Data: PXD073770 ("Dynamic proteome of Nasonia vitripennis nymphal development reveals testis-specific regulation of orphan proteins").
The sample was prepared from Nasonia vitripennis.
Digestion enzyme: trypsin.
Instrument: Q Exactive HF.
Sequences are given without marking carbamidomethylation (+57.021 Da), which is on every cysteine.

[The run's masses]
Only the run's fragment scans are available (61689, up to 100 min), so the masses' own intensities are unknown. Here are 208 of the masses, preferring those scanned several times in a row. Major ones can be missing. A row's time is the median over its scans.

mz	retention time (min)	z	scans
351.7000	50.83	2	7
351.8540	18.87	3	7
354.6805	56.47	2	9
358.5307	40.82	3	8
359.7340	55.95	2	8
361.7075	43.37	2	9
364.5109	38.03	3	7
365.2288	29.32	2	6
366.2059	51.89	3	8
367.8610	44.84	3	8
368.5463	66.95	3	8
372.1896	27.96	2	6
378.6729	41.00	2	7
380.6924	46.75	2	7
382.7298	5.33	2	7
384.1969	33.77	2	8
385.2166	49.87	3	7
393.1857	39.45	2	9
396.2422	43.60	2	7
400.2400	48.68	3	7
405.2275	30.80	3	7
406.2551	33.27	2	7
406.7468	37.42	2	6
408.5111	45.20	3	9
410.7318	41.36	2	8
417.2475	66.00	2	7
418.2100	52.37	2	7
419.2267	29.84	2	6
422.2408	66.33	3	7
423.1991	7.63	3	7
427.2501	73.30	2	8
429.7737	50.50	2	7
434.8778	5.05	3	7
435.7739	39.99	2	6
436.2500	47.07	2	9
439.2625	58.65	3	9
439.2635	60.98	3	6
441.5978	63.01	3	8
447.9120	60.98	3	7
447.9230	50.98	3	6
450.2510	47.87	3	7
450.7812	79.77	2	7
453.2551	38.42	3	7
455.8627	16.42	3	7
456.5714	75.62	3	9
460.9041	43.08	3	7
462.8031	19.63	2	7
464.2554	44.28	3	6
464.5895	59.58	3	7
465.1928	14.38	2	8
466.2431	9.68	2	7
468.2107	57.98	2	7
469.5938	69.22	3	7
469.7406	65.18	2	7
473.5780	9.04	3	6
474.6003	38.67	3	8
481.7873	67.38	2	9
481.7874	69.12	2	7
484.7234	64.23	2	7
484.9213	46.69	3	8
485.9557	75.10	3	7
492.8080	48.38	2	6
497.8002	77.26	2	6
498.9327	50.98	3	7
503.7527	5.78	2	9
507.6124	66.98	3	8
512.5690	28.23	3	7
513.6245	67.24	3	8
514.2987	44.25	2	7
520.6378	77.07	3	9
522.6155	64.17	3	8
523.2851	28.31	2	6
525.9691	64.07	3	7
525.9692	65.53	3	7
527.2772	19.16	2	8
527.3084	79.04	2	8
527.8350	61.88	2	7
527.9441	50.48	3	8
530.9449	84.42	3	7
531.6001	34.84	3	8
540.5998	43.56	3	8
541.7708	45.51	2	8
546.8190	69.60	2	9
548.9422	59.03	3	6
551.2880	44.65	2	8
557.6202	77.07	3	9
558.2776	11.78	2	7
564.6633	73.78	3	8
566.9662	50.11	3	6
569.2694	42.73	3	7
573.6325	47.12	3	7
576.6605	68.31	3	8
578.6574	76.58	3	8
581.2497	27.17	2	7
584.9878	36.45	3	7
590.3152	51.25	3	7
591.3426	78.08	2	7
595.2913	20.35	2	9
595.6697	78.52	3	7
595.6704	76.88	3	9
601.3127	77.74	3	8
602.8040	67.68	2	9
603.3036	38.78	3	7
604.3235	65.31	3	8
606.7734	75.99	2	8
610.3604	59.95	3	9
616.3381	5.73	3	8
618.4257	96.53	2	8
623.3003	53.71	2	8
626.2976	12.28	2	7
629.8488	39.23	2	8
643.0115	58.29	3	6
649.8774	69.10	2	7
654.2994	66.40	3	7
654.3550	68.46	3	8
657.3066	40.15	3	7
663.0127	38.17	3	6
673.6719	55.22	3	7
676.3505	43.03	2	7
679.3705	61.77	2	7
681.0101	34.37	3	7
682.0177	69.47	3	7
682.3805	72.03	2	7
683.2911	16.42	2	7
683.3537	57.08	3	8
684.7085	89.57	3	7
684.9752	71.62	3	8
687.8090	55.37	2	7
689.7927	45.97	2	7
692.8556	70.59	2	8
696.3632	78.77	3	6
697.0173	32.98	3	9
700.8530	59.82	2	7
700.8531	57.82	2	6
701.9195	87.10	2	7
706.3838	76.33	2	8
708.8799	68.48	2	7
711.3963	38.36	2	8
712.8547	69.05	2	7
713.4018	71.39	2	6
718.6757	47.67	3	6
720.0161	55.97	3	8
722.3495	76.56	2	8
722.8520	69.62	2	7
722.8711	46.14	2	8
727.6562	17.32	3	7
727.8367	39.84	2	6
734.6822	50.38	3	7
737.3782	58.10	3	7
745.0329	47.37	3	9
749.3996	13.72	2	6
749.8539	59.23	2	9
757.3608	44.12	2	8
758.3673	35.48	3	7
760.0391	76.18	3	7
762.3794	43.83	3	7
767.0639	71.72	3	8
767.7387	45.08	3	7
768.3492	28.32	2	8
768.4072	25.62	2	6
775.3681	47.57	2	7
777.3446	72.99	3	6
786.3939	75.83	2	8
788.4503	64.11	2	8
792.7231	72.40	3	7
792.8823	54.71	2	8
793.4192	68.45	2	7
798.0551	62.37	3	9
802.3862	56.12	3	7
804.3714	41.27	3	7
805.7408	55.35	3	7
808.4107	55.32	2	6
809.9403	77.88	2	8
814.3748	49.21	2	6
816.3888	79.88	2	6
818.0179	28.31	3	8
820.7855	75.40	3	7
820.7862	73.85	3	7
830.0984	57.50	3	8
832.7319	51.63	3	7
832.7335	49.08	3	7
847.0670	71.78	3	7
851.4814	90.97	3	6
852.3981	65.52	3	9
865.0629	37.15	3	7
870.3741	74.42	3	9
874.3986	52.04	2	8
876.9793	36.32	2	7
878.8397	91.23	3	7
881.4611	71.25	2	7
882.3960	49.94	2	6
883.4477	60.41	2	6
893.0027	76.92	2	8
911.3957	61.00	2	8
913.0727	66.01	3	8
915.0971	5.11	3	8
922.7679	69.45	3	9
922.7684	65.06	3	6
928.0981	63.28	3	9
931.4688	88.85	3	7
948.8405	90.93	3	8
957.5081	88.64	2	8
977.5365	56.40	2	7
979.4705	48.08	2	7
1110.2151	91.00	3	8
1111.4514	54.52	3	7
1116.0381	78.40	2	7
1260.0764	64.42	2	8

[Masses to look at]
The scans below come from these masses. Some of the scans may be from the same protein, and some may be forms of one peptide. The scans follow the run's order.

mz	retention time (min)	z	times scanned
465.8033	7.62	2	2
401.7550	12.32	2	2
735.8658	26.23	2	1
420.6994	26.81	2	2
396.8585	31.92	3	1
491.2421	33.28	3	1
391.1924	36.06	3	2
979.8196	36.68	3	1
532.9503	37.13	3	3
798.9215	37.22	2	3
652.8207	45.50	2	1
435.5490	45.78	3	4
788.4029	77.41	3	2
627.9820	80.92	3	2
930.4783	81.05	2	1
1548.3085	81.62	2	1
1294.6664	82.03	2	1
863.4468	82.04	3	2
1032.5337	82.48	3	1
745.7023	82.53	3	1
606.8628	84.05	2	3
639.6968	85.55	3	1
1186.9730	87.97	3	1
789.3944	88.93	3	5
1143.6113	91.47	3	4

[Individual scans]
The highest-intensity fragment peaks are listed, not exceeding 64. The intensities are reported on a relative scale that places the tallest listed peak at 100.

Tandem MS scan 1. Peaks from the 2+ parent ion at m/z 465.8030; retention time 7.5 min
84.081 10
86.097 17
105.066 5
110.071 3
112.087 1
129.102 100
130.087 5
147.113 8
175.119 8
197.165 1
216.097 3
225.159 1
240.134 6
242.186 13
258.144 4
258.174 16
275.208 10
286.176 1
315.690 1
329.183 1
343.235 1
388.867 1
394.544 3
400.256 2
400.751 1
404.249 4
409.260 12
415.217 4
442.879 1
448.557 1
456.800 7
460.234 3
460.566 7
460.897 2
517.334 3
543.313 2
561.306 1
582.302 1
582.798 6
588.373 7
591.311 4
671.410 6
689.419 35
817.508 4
Assignments: y1+ = 147.113, y2+ = 275.208, y3+ = 404.249, y4+ = 517.334, y5+ = 588.373, y6+ = 689.419, y7+ = 817.508, y7++ = 409.260, b2+ = 242.186, b3+ = 343.235, y1-H2O+ = 129.102, y1-NH3+ = 130.087, y5-NH3++ = 286.176, y6-H2O+ = 671.410, y7-H2O++ = 400.256, y7-NH3++ = 400.751, b2-NH3+ = 225.159, prec-H2O++ = 456.800, internal EK-H2O = 240.134, internal EK = 258.144, internal TAIE = 415.217, K-NH3 immonium = 84.081, L/I immonium = 86.097
Potential peptides:
1. IKTAIEKK: 0.99
Protein: Enolase (A0A7M7GCS8)

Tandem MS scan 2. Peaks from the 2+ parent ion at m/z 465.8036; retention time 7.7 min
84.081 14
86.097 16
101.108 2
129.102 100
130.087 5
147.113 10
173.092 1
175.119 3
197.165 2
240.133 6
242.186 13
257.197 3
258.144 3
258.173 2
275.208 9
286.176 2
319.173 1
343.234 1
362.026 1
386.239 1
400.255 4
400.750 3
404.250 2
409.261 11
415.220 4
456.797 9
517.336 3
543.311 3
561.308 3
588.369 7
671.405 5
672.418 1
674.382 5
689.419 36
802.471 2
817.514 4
The same precursor as scan 1 and at about the same time. Shared peaks include that scan's y1+, y2+, y3+, y4+, y5+, y6+, y7+ and y7++.
Assignments: y1+ = 147.113, y2+ = 275.208, y3+ = 404.250, y4+ = 517.336, y5+ = 588.369, y6+ = 689.419, y7+ = 817.514, y7++ = 409.261, b2+ = 242.186, b3+ = 343.234, y1-H2O+ = 129.102, y1-NH3+ = 130.087, y2-H2O+ = 257.197, y3-H2O+ = 386.239, y5-NH3++ = 286.176, y6-H2O+ = 671.405, y7-H2O++ = 400.255, y7-NH3++ = 400.750, prec-H2O++ = 456.797, internal TA = 173.092, internal EK-H2O = 240.133, internal EK = 258.144, internal TAIE = 415.220, K-NH3 immonium = 84.081, L/I immonium = 86.097, K immonium = 101.108
Potential peptides:
1. IKTAIEKK: 0.99
Protein: Enolase (A0A7M7GCS8)

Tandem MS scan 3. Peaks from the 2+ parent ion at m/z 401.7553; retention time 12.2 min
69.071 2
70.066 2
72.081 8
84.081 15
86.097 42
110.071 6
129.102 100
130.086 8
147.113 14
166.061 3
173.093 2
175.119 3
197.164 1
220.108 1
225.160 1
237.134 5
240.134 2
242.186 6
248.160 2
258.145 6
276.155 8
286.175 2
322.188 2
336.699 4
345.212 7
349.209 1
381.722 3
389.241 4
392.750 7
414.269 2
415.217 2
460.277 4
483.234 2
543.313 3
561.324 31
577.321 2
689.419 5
Compared with scan 1, the neutral mass is about 128.10 Da lighter. The peaks in common include that scan's b2+ and y1+. Shifted by that mass: that scan's y3+ to 276.155 (y2+ here), y4+ to 389.241 (y3+ here), y5+ to 460.277 (y4+ here), y6+ to 561.324 (y5+ here), y7+ to 689.419 (y6+ here).
Assignments: y1+ = 147.113, y2+ = 276.155, y3+ = 389.241, y4+ = 460.277, y5+ = 561.324, y6+ = 689.419, y6++ = 345.212, b2+ = 242.186, b4+ = 414.269, y1-H2O+ = 129.102, y1-NH3+ = 130.086, y2-H2O+ = 258.145, y5-H2O+ = 543.313, y6-NH3++ = 336.699, b2-NH3+ = 225.160, prec-H2O++ = 392.750, internal TA = 173.093, internal TAI = 286.175, internal TAIE = 415.217, K-NH3 immonium = 84.081, L/I immonium = 86.097
Potential peptides:
1. IKTAIEK: 0.99
Protein: Enolase (A0A7M7GCS8)

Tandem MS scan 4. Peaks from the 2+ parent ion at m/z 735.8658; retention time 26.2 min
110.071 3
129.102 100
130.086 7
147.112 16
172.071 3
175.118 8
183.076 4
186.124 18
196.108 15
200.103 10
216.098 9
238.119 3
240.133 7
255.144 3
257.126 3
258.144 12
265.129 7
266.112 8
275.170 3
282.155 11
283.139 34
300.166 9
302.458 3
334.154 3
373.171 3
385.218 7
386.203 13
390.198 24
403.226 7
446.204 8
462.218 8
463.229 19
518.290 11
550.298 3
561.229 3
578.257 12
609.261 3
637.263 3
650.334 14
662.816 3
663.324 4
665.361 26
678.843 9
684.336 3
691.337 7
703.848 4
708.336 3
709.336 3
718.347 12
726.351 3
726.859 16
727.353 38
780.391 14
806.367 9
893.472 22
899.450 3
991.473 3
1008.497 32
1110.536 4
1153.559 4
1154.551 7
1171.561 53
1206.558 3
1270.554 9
Assignments: y1+ = 147.112, y3+ = 390.198, y4+ = 518.290, y5+ = 665.361, y6+ = 780.391, y7+ = 893.472, y8+ = 1008.497, y9+ = 1171.561, y10++ = 650.334, y11++ = 678.843, b2+ = 172.071, b3+ = 300.166, b4+ = 463.229, b5+ = 578.257, b6+ = 691.337, b7+ = 806.367, b11++ = 662.816, y1-H2O+ = 129.102, y1-NH3+ = 130.086, y2-H2O+ = 258.144, y3-NH3+ = 373.171, y8-NH3+ = 991.473, y9-H2O+ = 1153.559, b3-H2O+ = 282.155, b3-NH3+ = 283.139, b4-NH3+ = 446.204, b5-NH3+ = 561.229, prec-H2O++ = 726.859, prec-NH3++ = 727.353, internal GK = 186.124
Potential peptides:
1. NGKYDLDFKNEK: 0.99
Protein: Enolase (A0A7M7GCS8)

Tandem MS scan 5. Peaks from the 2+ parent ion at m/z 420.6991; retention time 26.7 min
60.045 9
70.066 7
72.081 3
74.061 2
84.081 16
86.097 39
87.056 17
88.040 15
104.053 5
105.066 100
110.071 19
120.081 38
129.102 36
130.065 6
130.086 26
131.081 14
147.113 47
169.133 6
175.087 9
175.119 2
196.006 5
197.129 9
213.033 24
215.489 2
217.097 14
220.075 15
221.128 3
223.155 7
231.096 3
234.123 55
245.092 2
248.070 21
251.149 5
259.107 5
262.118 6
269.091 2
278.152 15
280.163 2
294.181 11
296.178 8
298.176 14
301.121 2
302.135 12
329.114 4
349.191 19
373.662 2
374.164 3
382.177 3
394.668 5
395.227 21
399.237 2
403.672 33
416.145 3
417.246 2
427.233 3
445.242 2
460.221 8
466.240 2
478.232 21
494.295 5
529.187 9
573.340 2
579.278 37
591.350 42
Assignments: y1+ = 147.113, y2+ = 278.152, y3+ = 349.191, y4+ = 478.232, y5+ = 579.278, b2+ = 262.118, y1-H2O+ = 129.102, y1-NH3+ = 130.086, y4-H2O+ = 460.221, b2-NH3+ = 245.092, a1+ = 87.056, a2+ = 234.123, internal TEA = 302.135, T immonium = 74.061, K-NH3 immonium = 84.081, M immonium = 104.053, F immonium = 120.081
Potential peptides:
1. NFTEAMK: 0.99
Protein: Enolase (A0A7M7GCS8)

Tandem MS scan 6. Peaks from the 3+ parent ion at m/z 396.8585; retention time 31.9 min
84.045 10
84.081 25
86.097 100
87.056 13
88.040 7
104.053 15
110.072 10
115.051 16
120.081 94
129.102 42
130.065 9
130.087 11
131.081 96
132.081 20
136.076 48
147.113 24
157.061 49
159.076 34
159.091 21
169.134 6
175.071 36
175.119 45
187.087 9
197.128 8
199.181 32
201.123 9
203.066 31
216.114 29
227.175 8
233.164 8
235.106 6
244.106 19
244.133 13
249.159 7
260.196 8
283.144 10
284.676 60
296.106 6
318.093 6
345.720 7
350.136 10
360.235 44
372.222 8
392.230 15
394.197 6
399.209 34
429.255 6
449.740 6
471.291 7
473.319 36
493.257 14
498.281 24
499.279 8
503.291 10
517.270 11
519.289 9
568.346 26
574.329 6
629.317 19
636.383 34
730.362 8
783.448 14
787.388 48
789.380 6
Assignments: y1+ = 175.119, y3+ = 399.209, y4+ = 498.281, y5+ = 629.317, y6+ = 730.362, y7+ = 787.388, y7++ = 394.197, b2+ = 159.076, a2+ = 131.081, M immonium = 104.053, H immonium = 110.072, W immonium = 159.091
Potential peptides:
1. SAGWGTMVSHR: 0.99
Protein: Enolase (A0A7M7GCS8)
Looks chimeric with: SDSDFYIGKR [z=3] - b2+ = 203.066, y3+ = 360.235, y4+ = 473.319, y5+ = 636.383, y6+ = 783.448

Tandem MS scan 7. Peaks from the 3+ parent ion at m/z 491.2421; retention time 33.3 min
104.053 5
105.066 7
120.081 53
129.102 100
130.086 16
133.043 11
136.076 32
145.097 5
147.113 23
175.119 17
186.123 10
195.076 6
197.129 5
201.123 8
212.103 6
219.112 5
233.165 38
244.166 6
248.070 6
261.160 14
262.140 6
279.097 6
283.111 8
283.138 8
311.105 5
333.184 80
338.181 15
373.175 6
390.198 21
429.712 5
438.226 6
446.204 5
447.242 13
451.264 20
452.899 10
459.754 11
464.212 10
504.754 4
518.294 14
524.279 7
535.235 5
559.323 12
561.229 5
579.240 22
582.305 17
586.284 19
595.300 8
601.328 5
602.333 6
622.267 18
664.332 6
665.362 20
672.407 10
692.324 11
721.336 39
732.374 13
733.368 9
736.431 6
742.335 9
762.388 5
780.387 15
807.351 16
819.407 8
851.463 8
Against scan 4, this peptide measures about 0.99 Da heavier. Recurring here: scan 4's y1+, y3+, y4+, y5+ and y6+. Moved by the same mass: that scan's b4+ to 464.212, b5+ to 579.240, b6+ to 692.324, b7+ to 807.351.
Assignments: y1+ = 147.113, y3+ = 390.198, y4+ = 518.294, y5+ = 665.362, y5++ = 333.184, y6+ = 780.387, y7++ = 447.242, y8++ = 504.754, y9++ = 586.284, y11+++ = 452.899, b4+ = 464.212, b5+ = 579.240, b6+ = 692.324, b7+ = 807.351, y1-H2O+ = 129.102, y1-NH3+ = 130.086, y3-NH3+ = 373.175, b3-H2O+ = 283.138, b4-H2O+ = 446.204, b5-H2O+ = 561.229, a6+ = 664.332, internal GK = 186.123, internal YD = 279.097, F immonium = 120.081, Y immonium = 136.076
Potential peptides:
1. N[+0.9840]GKYDLDFKNEK: 0.99
Protein: Enolase (A0A7M7GCS8)

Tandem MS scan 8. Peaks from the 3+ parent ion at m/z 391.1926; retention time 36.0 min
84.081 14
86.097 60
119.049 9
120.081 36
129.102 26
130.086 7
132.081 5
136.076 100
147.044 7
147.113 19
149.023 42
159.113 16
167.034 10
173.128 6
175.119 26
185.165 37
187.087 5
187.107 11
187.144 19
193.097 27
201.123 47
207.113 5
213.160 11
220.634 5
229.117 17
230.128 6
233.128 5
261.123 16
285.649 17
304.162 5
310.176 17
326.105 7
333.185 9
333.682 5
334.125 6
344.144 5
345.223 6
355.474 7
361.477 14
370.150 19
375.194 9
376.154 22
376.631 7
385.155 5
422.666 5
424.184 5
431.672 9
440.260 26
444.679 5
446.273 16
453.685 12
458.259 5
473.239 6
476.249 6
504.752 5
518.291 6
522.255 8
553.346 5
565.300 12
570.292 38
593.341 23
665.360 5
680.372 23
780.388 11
Compared with scan 4, this peptide measures about 299.16 Da lighter. The peaks in common include scan 4's y1+, y4+, y5+ and y6+.
Assignments: y1+ = 147.113, y4+ = 518.291, y5+ = 665.360, y5++ = 333.185, y6+ = 780.388, y8++ = 504.752, y1-H2O+ = 129.102, y1-NH3+ = 130.086, y3-NH3++ = 187.087, internal DLD = 344.144, K-NH3 immonium = 84.081, L/I immonium = 86.097, F immonium = 120.081, Y immonium = 136.076
Potential peptides:
1. YDLDFKNEK: 0.99
Protein: Enolase (A0A7M7GCS8)
Looks chimeric with: VSFTVAR [z=2] - y1+ = 175.119, b2+ = 187.107, y3+ = 345.223, y4+ = 446.273, y5+ = 593.341, y6+ = 680.372

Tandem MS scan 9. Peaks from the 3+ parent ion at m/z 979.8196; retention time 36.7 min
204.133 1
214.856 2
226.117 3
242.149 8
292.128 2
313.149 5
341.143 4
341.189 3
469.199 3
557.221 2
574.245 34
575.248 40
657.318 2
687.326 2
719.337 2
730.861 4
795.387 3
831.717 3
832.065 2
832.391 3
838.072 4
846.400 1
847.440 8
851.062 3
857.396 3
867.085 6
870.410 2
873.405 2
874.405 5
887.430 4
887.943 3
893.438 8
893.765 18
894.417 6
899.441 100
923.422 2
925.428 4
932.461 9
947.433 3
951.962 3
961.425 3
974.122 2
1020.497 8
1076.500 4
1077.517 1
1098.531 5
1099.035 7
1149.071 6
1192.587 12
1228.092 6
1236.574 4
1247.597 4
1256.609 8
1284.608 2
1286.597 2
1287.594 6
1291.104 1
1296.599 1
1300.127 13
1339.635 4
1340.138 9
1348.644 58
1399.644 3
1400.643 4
Assignments: y2+ = 204.133, y3+ = 341.189, y6+ = 719.337, y7+ = 847.440, y9+ = 1076.500, y12++ = 730.861, y13++ = 795.387, y15++ = 887.430, y16++ = 951.962, y17++ = 1020.497, y19++ = 1098.531, y20++ = 1149.071, y21++ = 1192.587, y22++ = 1228.092, y23++ = 1256.609, y24++ = 1300.127, y25++ = 1348.644, y26+++ = 932.461, b3+ = 242.149, y23-H2O++ = 1247.597, y24-H2O++ = 1291.104, y25-H2O++ = 1339.635, y25-NH3++ = 1340.138, prec-NH3+++ = 974.122, internal PSGA = 313.149, y19++ M+1 = 1099.035
Potential peptides:
1. AAVPSGASTGVHEALELRDNDKSQYHGK: 0.99
Protein: Enolase (A0A7M7GCS8)

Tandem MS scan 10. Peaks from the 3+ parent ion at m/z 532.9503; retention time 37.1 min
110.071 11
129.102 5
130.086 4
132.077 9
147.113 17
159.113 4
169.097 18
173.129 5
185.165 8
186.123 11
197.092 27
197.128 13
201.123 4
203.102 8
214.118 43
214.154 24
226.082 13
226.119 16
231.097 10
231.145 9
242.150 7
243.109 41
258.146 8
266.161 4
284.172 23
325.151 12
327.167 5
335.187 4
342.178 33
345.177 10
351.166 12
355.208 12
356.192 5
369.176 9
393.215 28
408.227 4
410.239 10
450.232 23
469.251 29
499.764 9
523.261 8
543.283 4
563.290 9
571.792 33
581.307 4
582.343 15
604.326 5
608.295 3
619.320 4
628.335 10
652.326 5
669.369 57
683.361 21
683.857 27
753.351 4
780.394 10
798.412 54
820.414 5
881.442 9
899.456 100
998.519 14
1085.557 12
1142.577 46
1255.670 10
Assignments: y1+ = 147.113, y2+ = 284.172, y3+ = 355.208, y4+ = 469.251, y6+ = 669.369, y6++ = 335.187, y7+ = 798.412, y8+ = 899.456, y8++ = 450.232, y9+ = 998.519, y9++ = 499.764, y10+ = 1085.557, y10++ = 543.283, y11+ = 1142.577, y11++ = 571.792, y12+ = 1255.670, y12++ = 628.335, b2+ = 214.118, b3+ = 342.178, y1-H2O+ = 129.102, y1-NH3+ = 130.086, y2-H2O+ = 266.161, y7-H2O+ = 780.394, y8-H2O+ = 881.442, y13-H2O++ = 683.361, y13-NH3++ = 683.857, b2-NH3+ = 197.092, b3-NH3+ = 325.151, b6-H2O+ = 581.307, a2+ = 186.123, internal VT-CO = 173.129, internal VT = 201.123, internal TE-CO = 203.102, internal QI-CO = 214.154, internal TE = 231.097, internal QI = 242.150, internal NQ = 243.109, internal IGS = 258.146, internal GSVT = 345.177, internal NQI = 356.192, H immonium = 110.071
Potential peptides:
1. VNQIGSVTESINAHK: 0.99
Protein: Enolase (A0A7M7GCS8)

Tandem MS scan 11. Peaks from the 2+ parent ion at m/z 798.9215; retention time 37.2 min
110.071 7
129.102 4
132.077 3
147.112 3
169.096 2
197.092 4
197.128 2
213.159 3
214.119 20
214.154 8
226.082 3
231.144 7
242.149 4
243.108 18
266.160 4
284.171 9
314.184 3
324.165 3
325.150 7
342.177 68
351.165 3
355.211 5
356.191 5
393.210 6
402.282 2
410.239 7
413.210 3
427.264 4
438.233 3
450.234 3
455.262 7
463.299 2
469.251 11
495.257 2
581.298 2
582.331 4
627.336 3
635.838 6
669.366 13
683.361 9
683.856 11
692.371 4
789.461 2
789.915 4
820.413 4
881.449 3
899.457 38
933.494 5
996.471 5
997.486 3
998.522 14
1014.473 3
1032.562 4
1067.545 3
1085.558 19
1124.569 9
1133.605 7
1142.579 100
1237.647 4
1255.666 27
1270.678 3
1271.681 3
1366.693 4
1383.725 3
Same neutral mass as scan 10, in a different charge state and at about the same time. Recurring here: scan 10's y4+, y6+, y8+, y8++, y9+, y10+, y11+ and y12+.
Assignments: y1+ = 147.112, y2+ = 284.171, y3+ = 355.211, y4+ = 469.251, y5+ = 582.331, y6+ = 669.366, y8+ = 899.457, y8++ = 450.234, y9+ = 998.522, y10+ = 1085.558, y11+ = 1142.579, y12+ = 1255.666, y13+ = 1383.725, y13++ = 692.371, b2+ = 214.119, b3+ = 342.177, b4+ = 455.262, y1-H2O+ = 129.102, y2-H2O+ = 266.160, y8-H2O+ = 881.449, y10-H2O+ = 1067.545, y11-H2O+ = 1124.569, y12-H2O+ = 1237.647, y13-NH3+ = 1366.693, y13-H2O++ = 683.361, y13-NH3++ = 683.856, b2-NH3+ = 197.092, b3-H2O+ = 324.165, b3-NH3+ = 325.150, b4-NH3+ = 438.233, b5-NH3+ = 495.257, b6-H2O+ = 581.298, b10-H2O+ = 997.486, a3+ = 314.184, a4+ = 427.264, prec-H2O++ = 789.915, internal QI-CO = 214.154, internal QI = 242.149, internal NQ = 243.108, internal NQI = 356.191, H immonium = 110.071
Potential peptides:
1. VNQIGSVTESINAHK: 0.99
Protein: Enolase (A0A7M7GCS8)

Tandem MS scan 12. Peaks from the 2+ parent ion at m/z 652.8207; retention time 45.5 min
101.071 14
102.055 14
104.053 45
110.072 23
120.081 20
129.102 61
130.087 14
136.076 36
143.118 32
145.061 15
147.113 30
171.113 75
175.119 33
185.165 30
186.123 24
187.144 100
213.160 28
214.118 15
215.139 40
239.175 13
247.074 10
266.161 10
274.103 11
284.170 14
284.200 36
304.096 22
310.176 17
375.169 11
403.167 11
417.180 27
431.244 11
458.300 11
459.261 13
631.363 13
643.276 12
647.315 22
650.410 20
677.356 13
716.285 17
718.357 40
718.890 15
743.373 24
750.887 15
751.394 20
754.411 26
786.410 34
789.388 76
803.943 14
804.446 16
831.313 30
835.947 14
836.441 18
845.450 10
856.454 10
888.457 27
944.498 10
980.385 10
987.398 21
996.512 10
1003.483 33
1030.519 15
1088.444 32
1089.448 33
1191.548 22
Assignments: y1+ = 147.113, y2+ = 284.170, y3+ = 431.244, y5+ = 647.315, y6+ = 718.357, y7+ = 789.388, y8+ = 888.457, y9+ = 1003.483, y11+ = 1191.548, b2+ = 171.113, b4+ = 417.180, y1-H2O+ = 129.102, y1-NH3+ = 130.087, y2-H2O+ = 266.161, a2+ = 143.118, internal GMD = 304.096, internal GMDV = 403.167, E immonium = 102.055, M immonium = 104.053, H immonium = 110.072, F immonium = 120.081
Potential peptides:
1. IGMDVAASEFHK: 0.99
Protein: Enolase (A0A7M7GCS8)

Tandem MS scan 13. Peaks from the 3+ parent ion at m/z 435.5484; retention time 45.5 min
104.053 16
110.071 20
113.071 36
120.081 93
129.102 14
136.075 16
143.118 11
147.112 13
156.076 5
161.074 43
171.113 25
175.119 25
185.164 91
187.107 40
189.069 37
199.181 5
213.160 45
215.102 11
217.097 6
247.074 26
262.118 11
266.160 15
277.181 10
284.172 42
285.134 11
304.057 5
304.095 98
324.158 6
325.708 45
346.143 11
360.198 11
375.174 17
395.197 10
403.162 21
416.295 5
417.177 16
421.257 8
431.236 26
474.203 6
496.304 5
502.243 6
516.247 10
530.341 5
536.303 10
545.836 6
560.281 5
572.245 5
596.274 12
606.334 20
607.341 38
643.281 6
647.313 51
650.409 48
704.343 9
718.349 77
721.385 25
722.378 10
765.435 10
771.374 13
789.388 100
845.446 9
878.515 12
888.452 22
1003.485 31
The same neutral mass as scan 12, in a different charge state and at about the same time. The peaks in common include scan 12's y1+, y2+, y3+, y5+, y6+, y7+, y8+ and y9+.
Assignments: y1+ = 147.112, y2+ = 284.172, y3+ = 431.236, y4+ = 560.281, y5+ = 647.313, y5++ = 324.158, y6+ = 718.349, y7+ = 789.388, y7++ = 395.197, y8+ = 888.452, y9+ = 1003.485, y9++ = 502.243, y11++ = 596.274, b2+ = 171.113, b4+ = 417.177, b5+ = 516.247, y1-H2O+ = 129.102, y2-H2O+ = 266.160, y7-H2O+ = 771.374, a2+ = 143.118, internal GM-CO = 161.074, internal DV-CO = 187.107, internal GM = 189.069, internal DV = 215.102, internal MD = 247.074, internal FH = 285.134, internal GMD = 304.095, internal MDV = 346.143, internal GMDV = 403.162, M immonium = 104.053, H immonium = 110.071, F immonium = 120.081
Potential peptides:
1. IGMDVAASEFHK: 0.99
Protein: Enolase (A0A7M7GCS8)

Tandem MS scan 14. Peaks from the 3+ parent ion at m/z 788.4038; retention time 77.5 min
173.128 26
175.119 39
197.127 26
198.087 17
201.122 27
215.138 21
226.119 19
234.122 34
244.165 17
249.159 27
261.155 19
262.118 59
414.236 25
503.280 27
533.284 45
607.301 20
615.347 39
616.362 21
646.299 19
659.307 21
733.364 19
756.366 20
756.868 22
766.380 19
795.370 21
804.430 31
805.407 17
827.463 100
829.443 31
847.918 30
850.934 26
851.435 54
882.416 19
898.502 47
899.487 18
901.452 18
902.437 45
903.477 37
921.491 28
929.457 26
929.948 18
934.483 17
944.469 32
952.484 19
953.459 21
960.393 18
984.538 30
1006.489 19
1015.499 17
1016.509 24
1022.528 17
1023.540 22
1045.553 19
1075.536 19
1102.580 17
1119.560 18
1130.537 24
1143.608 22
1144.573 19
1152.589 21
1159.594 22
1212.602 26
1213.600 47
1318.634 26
Assignments: y2+ = 261.155, y4+ = 503.280, y5+ = 616.362, y7+ = 827.463, y7++ = 414.236, y8+ = 898.502, y9+ = 1045.553, y10+ = 1102.580, y11+ = 1159.594, b8+ = 804.430, b9+ = 903.477, b11+ = 1075.536, b14+ = 1318.634, b15++ = 733.364, internal GGF = 262.118
Potential peptides:
1. KFGLDATAVGDEGGFAPNILENK: 0.99
Protein: Enolase (A0A7M7GCS8)

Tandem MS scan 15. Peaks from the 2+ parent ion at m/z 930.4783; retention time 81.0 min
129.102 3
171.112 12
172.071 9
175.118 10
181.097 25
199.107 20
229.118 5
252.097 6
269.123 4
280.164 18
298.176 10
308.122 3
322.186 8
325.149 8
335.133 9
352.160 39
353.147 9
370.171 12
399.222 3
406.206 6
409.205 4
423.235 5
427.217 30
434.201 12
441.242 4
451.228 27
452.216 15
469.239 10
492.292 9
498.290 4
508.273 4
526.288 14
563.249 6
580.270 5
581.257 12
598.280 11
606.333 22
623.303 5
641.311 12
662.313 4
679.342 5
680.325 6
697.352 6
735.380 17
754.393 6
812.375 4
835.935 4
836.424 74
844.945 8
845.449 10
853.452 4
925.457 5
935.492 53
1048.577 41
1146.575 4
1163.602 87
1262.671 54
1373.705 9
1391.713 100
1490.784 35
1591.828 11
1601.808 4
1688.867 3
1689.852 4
Assignments: y1+ = 175.118, y2+ = 322.186, y4+ = 492.292, y5+ = 606.333, y6+ = 735.380, y7+ = 836.424, y8+ = 935.492, y9+ = 1048.577, y10+ = 1163.602, y11+ = 1262.671, y12+ = 1391.713, y13+ = 1490.784, y14+ = 1591.828, y15+ = 1688.867, y15++ = 844.945, b2+ = 172.071, b3+ = 269.123, b4+ = 370.171, b5+ = 469.239, b6+ = 598.280, b7+ = 697.352, b8+ = 812.375, b9+ = 925.457, y10-NH3+ = 1146.575, y12-H2O+ = 1373.705, y15-H2O++ = 835.935, b3-NH3+ = 252.097, b4-H2O+ = 352.160, b4-NH3+ = 353.147, b5-H2O+ = 451.228, b5-NH3+ = 452.216, b6-H2O+ = 580.270, b6-NH3+ = 581.257, b7-H2O+ = 679.342, b7-NH3+ = 680.325, a5+ = 441.242, internal GL = 171.112, internal PT-H2O = 181.097, internal PT = 199.107, internal VE = 229.118, internal PTV-H2O = 280.164, internal PTV = 298.176, internal PTVE = 427.217, internal PTVEV = 526.288, internal PTVEVD = 641.311, y15++ M+1 = 845.449
Potential peptides:
1. GNPTVEVDLVTENGLFR: 0.99
Protein: Enolase (A0A7M7GCS8)

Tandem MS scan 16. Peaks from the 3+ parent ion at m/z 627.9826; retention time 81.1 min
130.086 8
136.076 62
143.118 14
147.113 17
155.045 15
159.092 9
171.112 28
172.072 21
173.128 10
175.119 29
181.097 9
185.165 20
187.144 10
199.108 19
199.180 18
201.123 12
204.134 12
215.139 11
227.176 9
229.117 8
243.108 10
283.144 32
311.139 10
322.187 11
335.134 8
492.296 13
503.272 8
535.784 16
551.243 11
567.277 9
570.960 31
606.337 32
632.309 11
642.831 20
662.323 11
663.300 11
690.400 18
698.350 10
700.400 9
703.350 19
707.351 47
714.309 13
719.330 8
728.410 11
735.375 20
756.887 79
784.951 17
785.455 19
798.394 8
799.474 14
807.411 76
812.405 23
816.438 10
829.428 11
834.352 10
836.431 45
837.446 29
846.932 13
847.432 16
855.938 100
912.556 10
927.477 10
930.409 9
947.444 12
Compared with scan 15, the neutral mass is about 21.98 Da heavier. Recurring here: that scan's b2+, y1+, y2+, y4+, y5+, y6+ and y7+. Shifted by that mass, divided by the ion's charge: scan 15's b8+ to 834.352, b9+ to 947.444, y15++ to 855.938.
Assignments: y1+ = 175.119, y2+ = 322.187, y4+ = 492.296, y5+ = 606.337, y6+ = 735.375, y7+ = 836.431, y11++ = 642.831, y12++ = 707.351, y13++ = 756.887, y14++ = 807.411, y15++ = 855.938, y15+++ = 570.960, b2+ = 172.072, b8+ = 834.352, b9+ = 947.444, y12-H2O++ = 698.350, y15-H2O++ = 846.932, b2-NH3+ = 155.045, b9-NH3+ = 930.409, internal GL-CO = 143.118, internal GL = 171.112, internal TV-CO = 173.128, internal PT-H2O = 181.097, internal PT = 199.108, internal TV = 201.123, internal VE = 229.117, internal PTVEVD[+21.9819] = 663.300, y15-H2O++ M+1 = 847.432
Potential peptides:
1. GNPTVEVDLVTENGLFR and a sodium ion in place of a proton (+21.982 Da), position not fixed by the fragments: 0.90
Protein: Enolase (A0A7M7GCS8)

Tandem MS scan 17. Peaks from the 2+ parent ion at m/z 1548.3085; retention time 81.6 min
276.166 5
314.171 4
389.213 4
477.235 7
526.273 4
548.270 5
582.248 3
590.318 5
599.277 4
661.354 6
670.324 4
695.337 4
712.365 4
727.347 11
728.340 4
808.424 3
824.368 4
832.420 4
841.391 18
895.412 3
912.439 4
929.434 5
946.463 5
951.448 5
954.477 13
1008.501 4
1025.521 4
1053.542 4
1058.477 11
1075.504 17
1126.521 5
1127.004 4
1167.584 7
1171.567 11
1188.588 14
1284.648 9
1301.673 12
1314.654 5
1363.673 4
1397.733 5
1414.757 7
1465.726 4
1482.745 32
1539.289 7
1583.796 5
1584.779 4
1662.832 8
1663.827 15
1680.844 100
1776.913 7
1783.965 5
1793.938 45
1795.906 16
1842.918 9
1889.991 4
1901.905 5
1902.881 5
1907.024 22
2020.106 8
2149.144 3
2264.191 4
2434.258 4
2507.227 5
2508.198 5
Assignments: y4+ = 389.213, y5+ = 526.273, y7+ = 670.324, y8+ = 727.347, y9+ = 841.391, y10+ = 954.477, y11+ = 1053.542, y12+ = 1167.584, y13+ = 1314.654, y15+ = 1482.745, y16+ = 1583.796, y17+ = 1680.844, y18+ = 1793.938, y19+ = 1907.024, y20+ = 2020.106, y21+ = 2149.144, y24+ = 2434.258, b4+ = 477.235, b5+ = 590.318, b6+ = 661.354, b8+ = 832.420, b9+ = 946.463, b10+ = 1075.504, b11+ = 1188.588, b12+ = 1301.673, b13+ = 1414.757, y9-NH3+ = 824.368, y15-NH3+ = 1465.726, y17-H2O+ = 1662.832, y17-NH3+ = 1663.827, y18-NH3+ = 1776.913, y19-NH3+ = 1889.991, b9-NH3+ = 929.434, b10-NH3+ = 1058.477, b11-NH3+ = 1171.567, b12-NH3+ = 1284.648, b13-NH3+ = 1397.733, prec-NH3++ = 1539.289, internal IAE = 314.171
Potential peptides:
1. YIAELAGNNEIILPTPAFNVINGGSHAGNK as its M+1 isotope: 0.99
Protein: Enolase (A0A7M7GCS8)

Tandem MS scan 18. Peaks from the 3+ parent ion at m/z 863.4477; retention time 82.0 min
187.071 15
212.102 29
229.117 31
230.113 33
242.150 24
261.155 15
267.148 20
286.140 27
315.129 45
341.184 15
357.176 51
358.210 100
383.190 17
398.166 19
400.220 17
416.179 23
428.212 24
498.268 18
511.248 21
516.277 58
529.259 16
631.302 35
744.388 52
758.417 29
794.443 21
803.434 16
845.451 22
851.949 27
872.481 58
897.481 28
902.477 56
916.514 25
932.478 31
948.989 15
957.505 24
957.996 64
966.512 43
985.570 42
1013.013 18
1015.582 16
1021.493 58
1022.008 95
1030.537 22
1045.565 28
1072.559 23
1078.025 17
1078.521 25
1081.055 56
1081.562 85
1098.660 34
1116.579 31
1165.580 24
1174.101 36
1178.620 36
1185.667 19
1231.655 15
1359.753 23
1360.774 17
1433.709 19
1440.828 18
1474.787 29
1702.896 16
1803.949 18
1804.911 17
Assignments: y2+ = 261.155, y3+ = 358.210, y5+ = 516.277, y6+ = 631.302, y7+ = 744.388, y8+ = 872.481, y9+ = 985.570, y10+ = 1098.660, y12+ = 1359.753, y13+ = 1474.787, y14++ = 794.443, y15+ = 1702.896, y15++ = 851.949, y16+ = 1803.949, y16++ = 902.477, y17++ = 966.512, y18++ = 1030.537, y19++ = 1081.055, y20++ = 1116.579, y21++ = 1174.101, b3+ = 242.150, b4+ = 357.176, b5+ = 428.212, b6+ = 529.259, y3-NH3+ = 341.184, y5-H2O+ = 498.268, y17-H2O++ = 957.505, y17-NH3++ = 957.996, y18-NH3++ = 1022.008, y19-NH3++ = 1072.559, y21-NH3++ = 1165.580, b6-H2O+ = 511.248, a5+ = 400.220, internal DA = 187.071, internal PN = 212.102, internal ID = 229.117, internal TQ = 230.113, internal GID = 286.140, internal DATQ = 416.179, y19++ M+1 = 1081.562
Potential peptides:
1. AGIDATQQTDIDNFLLKLDGTPNK: 0.99
Protein: Enolase (A0A7M7GCS8)

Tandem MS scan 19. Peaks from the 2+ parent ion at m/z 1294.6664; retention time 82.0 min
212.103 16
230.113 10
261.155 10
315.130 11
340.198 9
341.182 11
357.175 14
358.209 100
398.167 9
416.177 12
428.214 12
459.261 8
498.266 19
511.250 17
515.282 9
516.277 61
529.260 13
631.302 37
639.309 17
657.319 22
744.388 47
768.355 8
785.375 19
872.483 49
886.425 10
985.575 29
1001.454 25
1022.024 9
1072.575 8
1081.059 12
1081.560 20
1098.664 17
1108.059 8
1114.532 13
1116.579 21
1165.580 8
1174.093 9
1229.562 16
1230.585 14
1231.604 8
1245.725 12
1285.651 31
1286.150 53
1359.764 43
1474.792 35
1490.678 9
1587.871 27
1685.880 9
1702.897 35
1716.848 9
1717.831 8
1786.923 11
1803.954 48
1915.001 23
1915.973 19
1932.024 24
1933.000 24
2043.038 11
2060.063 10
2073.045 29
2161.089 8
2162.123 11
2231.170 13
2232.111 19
The same neutral mass as scan 18, at another charge and at about the same time. Recurring here: that scan's y10+, y12+, y13+, y15+, y16+, y19++, y20++ and y21++.
Assignments: y2+ = 261.155, y3+ = 358.209, y4+ = 459.261, y5+ = 516.277, y6+ = 631.302, y7+ = 744.388, y8+ = 872.483, y9+ = 985.575, y10+ = 1098.664, y11+ = 1245.725, y12+ = 1359.764, y13+ = 1474.792, y14+ = 1587.871, y15+ = 1702.897, y16+ = 1803.954, y17+ = 1932.024, y18+ = 2060.063, y19+ = 2161.089, y19++ = 1081.059, y20++ = 1116.579, y21++ = 1174.093, b4+ = 357.175, b5+ = 428.214, b6+ = 529.260, b7+ = 657.319, b8+ = 785.375, b9+ = 886.425, b10+ = 1001.454, b11+ = 1114.532, b12+ = 1229.562, b14+ = 1490.678, b16+ = 1716.848, b19+ = 2073.045, y3-H2O+ = 340.198, y3-NH3+ = 341.182, y5-H2O+ = 498.266, y15-NH3+ = 1685.880, y16-NH3+ = 1786.923, y17-NH3+ = 1915.001, y18-NH3+ = 2043.038, y18-NH3++ = 1022.024, y20-NH3++ = 1108.059, y21-NH3++ = 1165.580, b6-H2O+ = 511.250, b7-H2O+ = 639.309, b8-NH3+ = 768.355, prec-H2O++ = 1285.651, prec-NH3++ = 1286.150, internal PN = 212.103, internal TQ = 230.113, internal DATQ = 416.177, y19++ M+1 = 1081.560
Potential peptides:
1. AGIDATQQTDIDNFLLKLDGTPNK: 0.99
Protein: Enolase (A0A7M7GCS8)

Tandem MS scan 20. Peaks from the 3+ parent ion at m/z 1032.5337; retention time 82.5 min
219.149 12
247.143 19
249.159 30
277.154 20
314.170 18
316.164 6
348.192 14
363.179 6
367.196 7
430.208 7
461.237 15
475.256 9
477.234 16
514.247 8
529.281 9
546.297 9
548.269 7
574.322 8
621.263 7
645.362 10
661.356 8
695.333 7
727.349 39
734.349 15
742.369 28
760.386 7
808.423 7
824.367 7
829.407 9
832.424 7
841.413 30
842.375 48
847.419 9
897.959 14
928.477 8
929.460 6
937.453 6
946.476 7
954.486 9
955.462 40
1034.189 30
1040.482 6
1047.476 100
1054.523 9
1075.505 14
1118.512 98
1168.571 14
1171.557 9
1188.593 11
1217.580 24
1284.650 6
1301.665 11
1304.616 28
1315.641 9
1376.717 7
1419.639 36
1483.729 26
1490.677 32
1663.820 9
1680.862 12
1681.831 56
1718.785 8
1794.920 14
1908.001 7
Assignments: y8+ = 727.349, y9+ = 842.375, y10+ = 955.462, y11+ = 1054.523, y12+ = 1168.571, y13+ = 1315.641, y15+ = 1483.729, y15++ = 742.369, y17+ = 1681.831, y17++ = 841.413, y18+ = 1794.920, y18++ = 897.959, y19+ = 1908.001, b2+ = 277.154, b3+ = 348.192, b4+ = 477.234, b6+ = 661.356, b8+ = 832.424, b10+ = 1075.505, b11+ = 1188.593, b12+ = 1301.665, y9-H2O+ = 824.367, y10-H2O+ = 937.453, y17-H2O+ = 1663.820, b11-NH3+ = 1171.557, b12-NH3+ = 1284.650, a2+ = 249.159, internal IAE = 314.170, internal PAF = 316.164, internal PTPA = 367.196, internal PAFN = 430.208, internal PAFNV = 529.281
Potential peptides:
1. YIAELAGNNEIILPTPAFNVIN[+0.9840]GGSHAGNK: 0.99
Protein: Enolase (A0A7M7GCS8)

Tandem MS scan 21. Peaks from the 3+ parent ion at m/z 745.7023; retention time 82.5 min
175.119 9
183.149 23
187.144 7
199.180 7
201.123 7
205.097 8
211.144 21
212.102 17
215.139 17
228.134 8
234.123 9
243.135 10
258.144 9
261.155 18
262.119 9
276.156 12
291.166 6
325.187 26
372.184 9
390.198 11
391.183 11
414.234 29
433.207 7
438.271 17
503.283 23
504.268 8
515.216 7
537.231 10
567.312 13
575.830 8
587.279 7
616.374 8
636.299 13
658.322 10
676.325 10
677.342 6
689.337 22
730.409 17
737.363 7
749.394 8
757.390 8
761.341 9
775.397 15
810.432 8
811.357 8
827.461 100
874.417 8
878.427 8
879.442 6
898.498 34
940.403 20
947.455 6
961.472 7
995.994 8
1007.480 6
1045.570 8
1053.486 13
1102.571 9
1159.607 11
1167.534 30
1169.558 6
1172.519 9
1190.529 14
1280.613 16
Relative to scan 14, this peptide measures about 128.10 Da lighter. Shared peaks include scan 14's y2+, y4+, y7+, y7++, y8+, y9+ and y11+. Shifted by that mass: that scan's b8+ to 676.325 (b7+ here), b14+ to 1190.529 (b13+ here).
Assignments: y2+ = 261.155, y3+ = 390.198, y4+ = 503.283, y6+ = 730.409, y7+ = 827.461, y7++ = 414.234, y8+ = 898.498, y9+ = 1045.570, y11+ = 1159.607, b2+ = 205.097, b4+ = 433.207, b7+ = 676.325, b8+ = 775.397, b13+ = 1190.529, y3-H2O+ = 372.184, y7-NH3+ = 810.432, b6-H2O+ = 587.279, b7-H2O+ = 658.322, b8-H2O+ = 757.390, b13-H2O+ = 1172.519, internal PN = 212.102, internal LE-CO = 215.139, internal NI = 228.134, internal LE = 243.135, internal GGF = 262.119, internal PNI = 325.187, internal PNIL = 438.271, internal PNILE = 567.312
Potential peptides:
1. FGLDATAVGDEGGFAPNILENK: 0.99
Protein: Enolase (A0A7M7GCS8)

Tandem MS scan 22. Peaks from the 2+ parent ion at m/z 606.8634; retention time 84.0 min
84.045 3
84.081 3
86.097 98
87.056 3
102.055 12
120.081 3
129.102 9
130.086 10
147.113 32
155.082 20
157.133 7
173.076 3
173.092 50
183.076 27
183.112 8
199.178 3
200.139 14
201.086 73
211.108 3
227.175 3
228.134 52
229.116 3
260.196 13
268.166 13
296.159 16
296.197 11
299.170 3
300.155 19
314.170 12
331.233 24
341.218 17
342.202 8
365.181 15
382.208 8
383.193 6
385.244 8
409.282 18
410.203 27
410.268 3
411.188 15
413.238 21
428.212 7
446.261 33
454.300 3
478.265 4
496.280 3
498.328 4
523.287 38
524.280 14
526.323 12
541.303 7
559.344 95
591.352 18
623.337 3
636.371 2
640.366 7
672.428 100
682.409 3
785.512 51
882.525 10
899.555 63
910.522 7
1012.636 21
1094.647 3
Assignments: y1+ = 147.113, y2+ = 260.196, y3+ = 331.233, y4+ = 446.261, y5+ = 559.344, y6+ = 672.428, y7+ = 785.512, y8+ = 899.555, y9+ = 1012.636, b2+ = 201.086, b3+ = 314.170, b4+ = 428.212, y1-H2O+ = 129.102, y1-NH3+ = 130.086, y8-NH3+ = 882.525, b2-H2O+ = 183.076, b3-H2O+ = 296.159, b4-H2O+ = 410.203, b4-NH3+ = 411.188, b5-H2O+ = 523.287, b6-H2O+ = 636.371, a1+ = 102.055, a2+ = 173.092, internal LI-CO = 199.178, internal LN-CO = 200.139, internal LI = 227.175, internal LN = 228.134, internal LD = 229.116, internal ALN = 299.170, internal LDA = 300.155, internal LNL = 341.218, internal ILD = 342.202, internal ILDA = 413.238, internal LNLI = 454.300, E-H2O immonium = 84.045, K-NH3 immonium = 84.081, L/I immonium = 86.097, N immonium = 87.056
Potential peptides:
1. EALNLILDAIK: 0.99
Protein: Enolase (A0A7M7GCS8)

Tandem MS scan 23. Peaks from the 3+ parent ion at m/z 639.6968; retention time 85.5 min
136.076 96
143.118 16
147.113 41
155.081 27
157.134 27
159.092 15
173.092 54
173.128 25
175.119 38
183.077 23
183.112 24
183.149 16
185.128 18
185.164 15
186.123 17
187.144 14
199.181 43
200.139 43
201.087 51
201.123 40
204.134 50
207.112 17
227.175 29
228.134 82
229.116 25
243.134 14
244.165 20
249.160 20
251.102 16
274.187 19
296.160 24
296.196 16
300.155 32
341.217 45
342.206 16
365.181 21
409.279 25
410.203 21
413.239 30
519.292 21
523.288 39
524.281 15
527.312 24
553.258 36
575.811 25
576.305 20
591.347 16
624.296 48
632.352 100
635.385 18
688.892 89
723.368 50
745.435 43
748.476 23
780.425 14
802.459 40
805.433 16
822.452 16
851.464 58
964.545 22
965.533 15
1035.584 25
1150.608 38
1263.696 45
Relative to scan 22, this peptide measures about 704.36 Da heavier. The peaks in common include that scan's b2+ and y1+. Moved by the same mass: scan 22's y2+ to 964.545 (y9+ here), y3+ to 1035.584 (y10+ here), y4+ to 1150.608 (y11+ here), y5+ to 1263.696 (y12+ here).
Assignments: y1+ = 147.113, y2+ = 204.134, y5+ = 553.258, y6+ = 624.296, y7+ = 723.368, y8+ = 851.464, y9+ = 964.545, y10+ = 1035.584, y11+ = 1150.608, y11++ = 575.811, y12+ = 1263.696, y12++ = 632.352, y13++ = 688.892, y14++ = 745.435, y15++ = 802.459, b2+ = 201.087, y2-H2O+ = 186.123, b2-H2O+ = 183.077, b3-H2O+ = 296.160, b4-H2O+ = 410.203, b5-H2O+ = 523.288, a2+ = 173.092, internal AL-CO = 157.134, internal AL = 185.128, internal LI-CO = 199.181, internal LN-CO = 200.139, internal LD-CO = 201.123, internal LI = 227.175, internal LN = 228.134, internal LD = 229.116, internal LDA = 300.155, internal LNL = 341.217, internal ILDA = 413.239, Y immonium = 136.076
Potential peptides:
1. EALNLILDAIKVAGYEGK: 0.99
Protein: Enolase (A0A7M7GCS8)

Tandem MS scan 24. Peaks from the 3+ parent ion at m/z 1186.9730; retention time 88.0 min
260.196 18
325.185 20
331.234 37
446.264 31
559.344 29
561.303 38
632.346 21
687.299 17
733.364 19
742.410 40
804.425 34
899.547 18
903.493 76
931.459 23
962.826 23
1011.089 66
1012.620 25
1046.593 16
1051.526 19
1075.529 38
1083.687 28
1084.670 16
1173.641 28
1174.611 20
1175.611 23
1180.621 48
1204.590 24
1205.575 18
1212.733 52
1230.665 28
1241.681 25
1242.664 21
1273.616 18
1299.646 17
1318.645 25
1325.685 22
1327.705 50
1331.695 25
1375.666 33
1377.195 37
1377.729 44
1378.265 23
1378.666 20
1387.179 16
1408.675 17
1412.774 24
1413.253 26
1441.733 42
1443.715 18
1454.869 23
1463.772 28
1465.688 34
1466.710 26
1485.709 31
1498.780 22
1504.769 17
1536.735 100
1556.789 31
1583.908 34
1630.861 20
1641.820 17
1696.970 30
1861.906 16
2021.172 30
Assignments: y2+ = 260.196, y3+ = 331.234, y4+ = 446.264, y5+ = 559.344, y8+ = 899.547, y10+ = 1083.687, y11+ = 1212.733, y13+ = 1454.869, y14+ = 1583.908, y15+ = 1696.970, y18+ = 2021.172, y18++ = 1011.089, y19++ = 1046.593, y23++ = 1241.681, y25++ = 1327.705, y27++ = 1412.774, y29++ = 1498.780, b5+ = 561.303, b6+ = 632.346, b8+ = 804.425, b9+ = 903.493, b11+ = 1075.529, b12+ = 1204.590, b14+ = 1318.645, b15+ = 1465.688, b15++ = 733.364, b16+ = 1536.735, prec-NH3+++ = 1180.621, internal PNI = 325.185
Potential peptides:
1. KFGLDATAVGDEGGFAPNILENKEALNLILDAIK as its M+2 isotope: 0.98
Protein: Enolase (A0A7M7GCS8)

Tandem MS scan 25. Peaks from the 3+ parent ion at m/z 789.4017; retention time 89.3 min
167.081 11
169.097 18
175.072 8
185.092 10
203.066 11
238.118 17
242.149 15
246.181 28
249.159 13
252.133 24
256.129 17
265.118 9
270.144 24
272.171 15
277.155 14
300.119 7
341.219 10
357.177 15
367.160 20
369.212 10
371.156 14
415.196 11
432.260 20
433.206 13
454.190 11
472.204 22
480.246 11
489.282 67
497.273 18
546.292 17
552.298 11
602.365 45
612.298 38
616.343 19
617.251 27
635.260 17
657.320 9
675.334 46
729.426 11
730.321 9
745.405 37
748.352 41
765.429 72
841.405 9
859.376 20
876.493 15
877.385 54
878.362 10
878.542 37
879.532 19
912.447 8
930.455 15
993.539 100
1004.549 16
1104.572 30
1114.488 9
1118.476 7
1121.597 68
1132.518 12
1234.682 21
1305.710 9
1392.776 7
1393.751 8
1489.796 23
Assignments: y2+ = 246.181, y3+ = 432.260, y4+ = 489.282, y5+ = 602.365, y6+ = 765.429, y8+ = 993.539, y8++ = 497.273, y9+ = 1121.597, y10+ = 1234.682, y11+ = 1305.710, y13+ = 1489.796, y13++ = 745.405, b2+ = 203.066, b3+ = 300.119, b4+ = 371.156, b5+ = 472.204, b7+ = 748.352, b8+ = 877.385, b11+ = 1132.518, y9-NH3+ = 1104.572, y9-H2O++ = 552.298, b5-H2O+ = 454.190, b6-H2O+ = 617.251, b8-H2O+ = 859.376, a2+ = 175.072, internal PS-H2O = 167.081, internal PA = 169.097, internal PS = 185.092, internal PSA-H2O = 238.118, internal LQ = 242.149, internal YL-CO = 249.159, internal PAT-H2O = 252.133, internal PSA = 256.129, internal TY = 265.118, internal PAT = 270.144, internal YL = 277.155, internal LQD = 357.177, internal PSAL = 369.212, internal PATY = 433.206, internal PATYL = 546.292, internal PSALQD = 612.298, internal PATYLE = 675.334
Potential peptides:
1. SDPATYLEPSALQDLYLGWVK: 0.99
Protein: Enolase (A0A7M7GCS8)
Looks chimeric with: VAMQDATAQMAMLQFISSGLPR [z=3] - y2+ = 272.171, y6+ = 616.343, y7+ = 729.426, y8+ = 876.493, y9+ = 1004.549

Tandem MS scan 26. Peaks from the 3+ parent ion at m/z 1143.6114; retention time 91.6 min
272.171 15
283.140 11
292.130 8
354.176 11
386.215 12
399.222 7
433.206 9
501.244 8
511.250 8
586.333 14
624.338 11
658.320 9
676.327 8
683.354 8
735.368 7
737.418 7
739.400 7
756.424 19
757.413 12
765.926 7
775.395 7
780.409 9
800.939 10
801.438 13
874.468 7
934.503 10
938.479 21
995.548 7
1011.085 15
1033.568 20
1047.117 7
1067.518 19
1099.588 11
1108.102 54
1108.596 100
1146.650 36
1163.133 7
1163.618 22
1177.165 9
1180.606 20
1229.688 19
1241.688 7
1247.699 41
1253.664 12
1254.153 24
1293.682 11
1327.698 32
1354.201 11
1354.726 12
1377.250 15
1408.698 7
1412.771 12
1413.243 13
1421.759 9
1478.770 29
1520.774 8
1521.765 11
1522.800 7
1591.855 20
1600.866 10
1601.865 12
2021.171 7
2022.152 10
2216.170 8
Against scan 21, the neutral mass is about 1193.73 Da heavier. Recurring here: that scan's b4+, b7+ and b8+. Shifted by that mass, divided by the ion's charge: that scan's y7+ to 2021.171 (y18+ here), y7++ to 1011.085 (y18++ here).
Assignments: y18+ = 2021.171, y18++ = 1011.085, y22++ = 1177.165, y23++ = 1241.688, y25++ = 1327.698, y26++ = 1377.250, y27++ = 1412.771, b4+ = 433.206, b7+ = 676.327, b8+ = 775.395, b7-H2O+ = 658.320
Potential peptides:
1. FGLDATAVGDEGGFAPNILENKEALNLILDAIK: 0.60
Protein: Enolase (A0A7M7GCS8), if the peptide is right

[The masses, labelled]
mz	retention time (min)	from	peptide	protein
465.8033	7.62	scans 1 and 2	IKTAIEKK	Enolase (A0A7M7GCS8)
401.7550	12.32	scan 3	IKTAIEK	Enolase (A0A7M7GCS8)
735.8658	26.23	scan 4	NGKYDLDFKNEK	Enolase (A0A7M7GCS8)
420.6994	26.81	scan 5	NFTEAMK	Enolase (A0A7M7GCS8)
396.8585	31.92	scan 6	SAGWGTMVSHR	Enolase (A0A7M7GCS8)
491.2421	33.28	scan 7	N[+0.9840]GKYDLDFKNEK	Enolase (A0A7M7GCS8)
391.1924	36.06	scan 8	YDLDFKNEK	Enolase (A0A7M7GCS8)
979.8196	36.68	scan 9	AAVPSGASTGVHEALELRDNDKSQYHGK	Enolase (A0A7M7GCS8)
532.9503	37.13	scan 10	VNQIGSVTESINAHK	Enolase (A0A7M7GCS8)
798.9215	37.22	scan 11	VNQIGSVTESINAHK	Enolase (A0A7M7GCS8)
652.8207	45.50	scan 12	IGMDVAASEFHK	Enolase (A0A7M7GCS8)
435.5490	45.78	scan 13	IGMDVAASEFHK	Enolase (A0A7M7GCS8)
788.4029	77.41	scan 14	KFGLDATAVGDEGGFAPNILENK	Enolase (A0A7M7GCS8)
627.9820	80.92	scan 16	GNPTVEVDLVTENGLFR + a sodium ion in place of a proton (+21.982 Da) (site open)	Enolase (A0A7M7GCS8)
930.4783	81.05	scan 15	GNPTVEVDLVTENGLFR	Enolase (A0A7M7GCS8)
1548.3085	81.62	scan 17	YIAELAGNNEIILPTPAFNVINGGSHAGNK as its M+1 isotope	Enolase (A0A7M7GCS8)
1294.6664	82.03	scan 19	AGIDATQQTDIDNFLLKLDGTPNK	Enolase (A0A7M7GCS8)
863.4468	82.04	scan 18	AGIDATQQTDIDNFLLKLDGTPNK	Enolase (A0A7M7GCS8)
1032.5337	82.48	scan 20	YIAELAGNNEIILPTPAFNVIN[+0.9840]GGSHAGNK	Enolase (A0A7M7GCS8)
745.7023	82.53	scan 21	FGLDATAVGDEGGFAPNILENK	Enolase (A0A7M7GCS8)
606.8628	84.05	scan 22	EALNLILDAIK	Enolase (A0A7M7GCS8)
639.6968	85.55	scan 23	EALNLILDAIKVAGYEGK	Enolase (A0A7M7GCS8)
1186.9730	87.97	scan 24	KFGLDATAVGDEGGFAPNILENKEALNLILDAIK as its M+2 isotope	Enolase (A0A7M7GCS8)
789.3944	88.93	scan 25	SDPATYLEPSALQDLYLGWVK	Enolase (A0A7M7GCS8)
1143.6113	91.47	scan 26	FGLDATAVGDEGGFAPNILENKEALNLILDAIK (uncertain)	Enolase (A0A7M7GCS8), if the peptide is right

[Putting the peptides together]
- Scans 1, 2, 3, 4, 5, 6, 7, 8, 9, 10, 11, 12, 13, 14, 15, 16, 17, 18, 19, 20, 21, 22, 23, 24 and 25: 18 peptides of Enolase (A0A7M7GCS8). These scans cover residues 82-126, 146-169, 199-228, 243-249, 265-305, 308-352, 395-402, 411-425 and 429-439 of its 500 residues. Scan 26 may belong here too.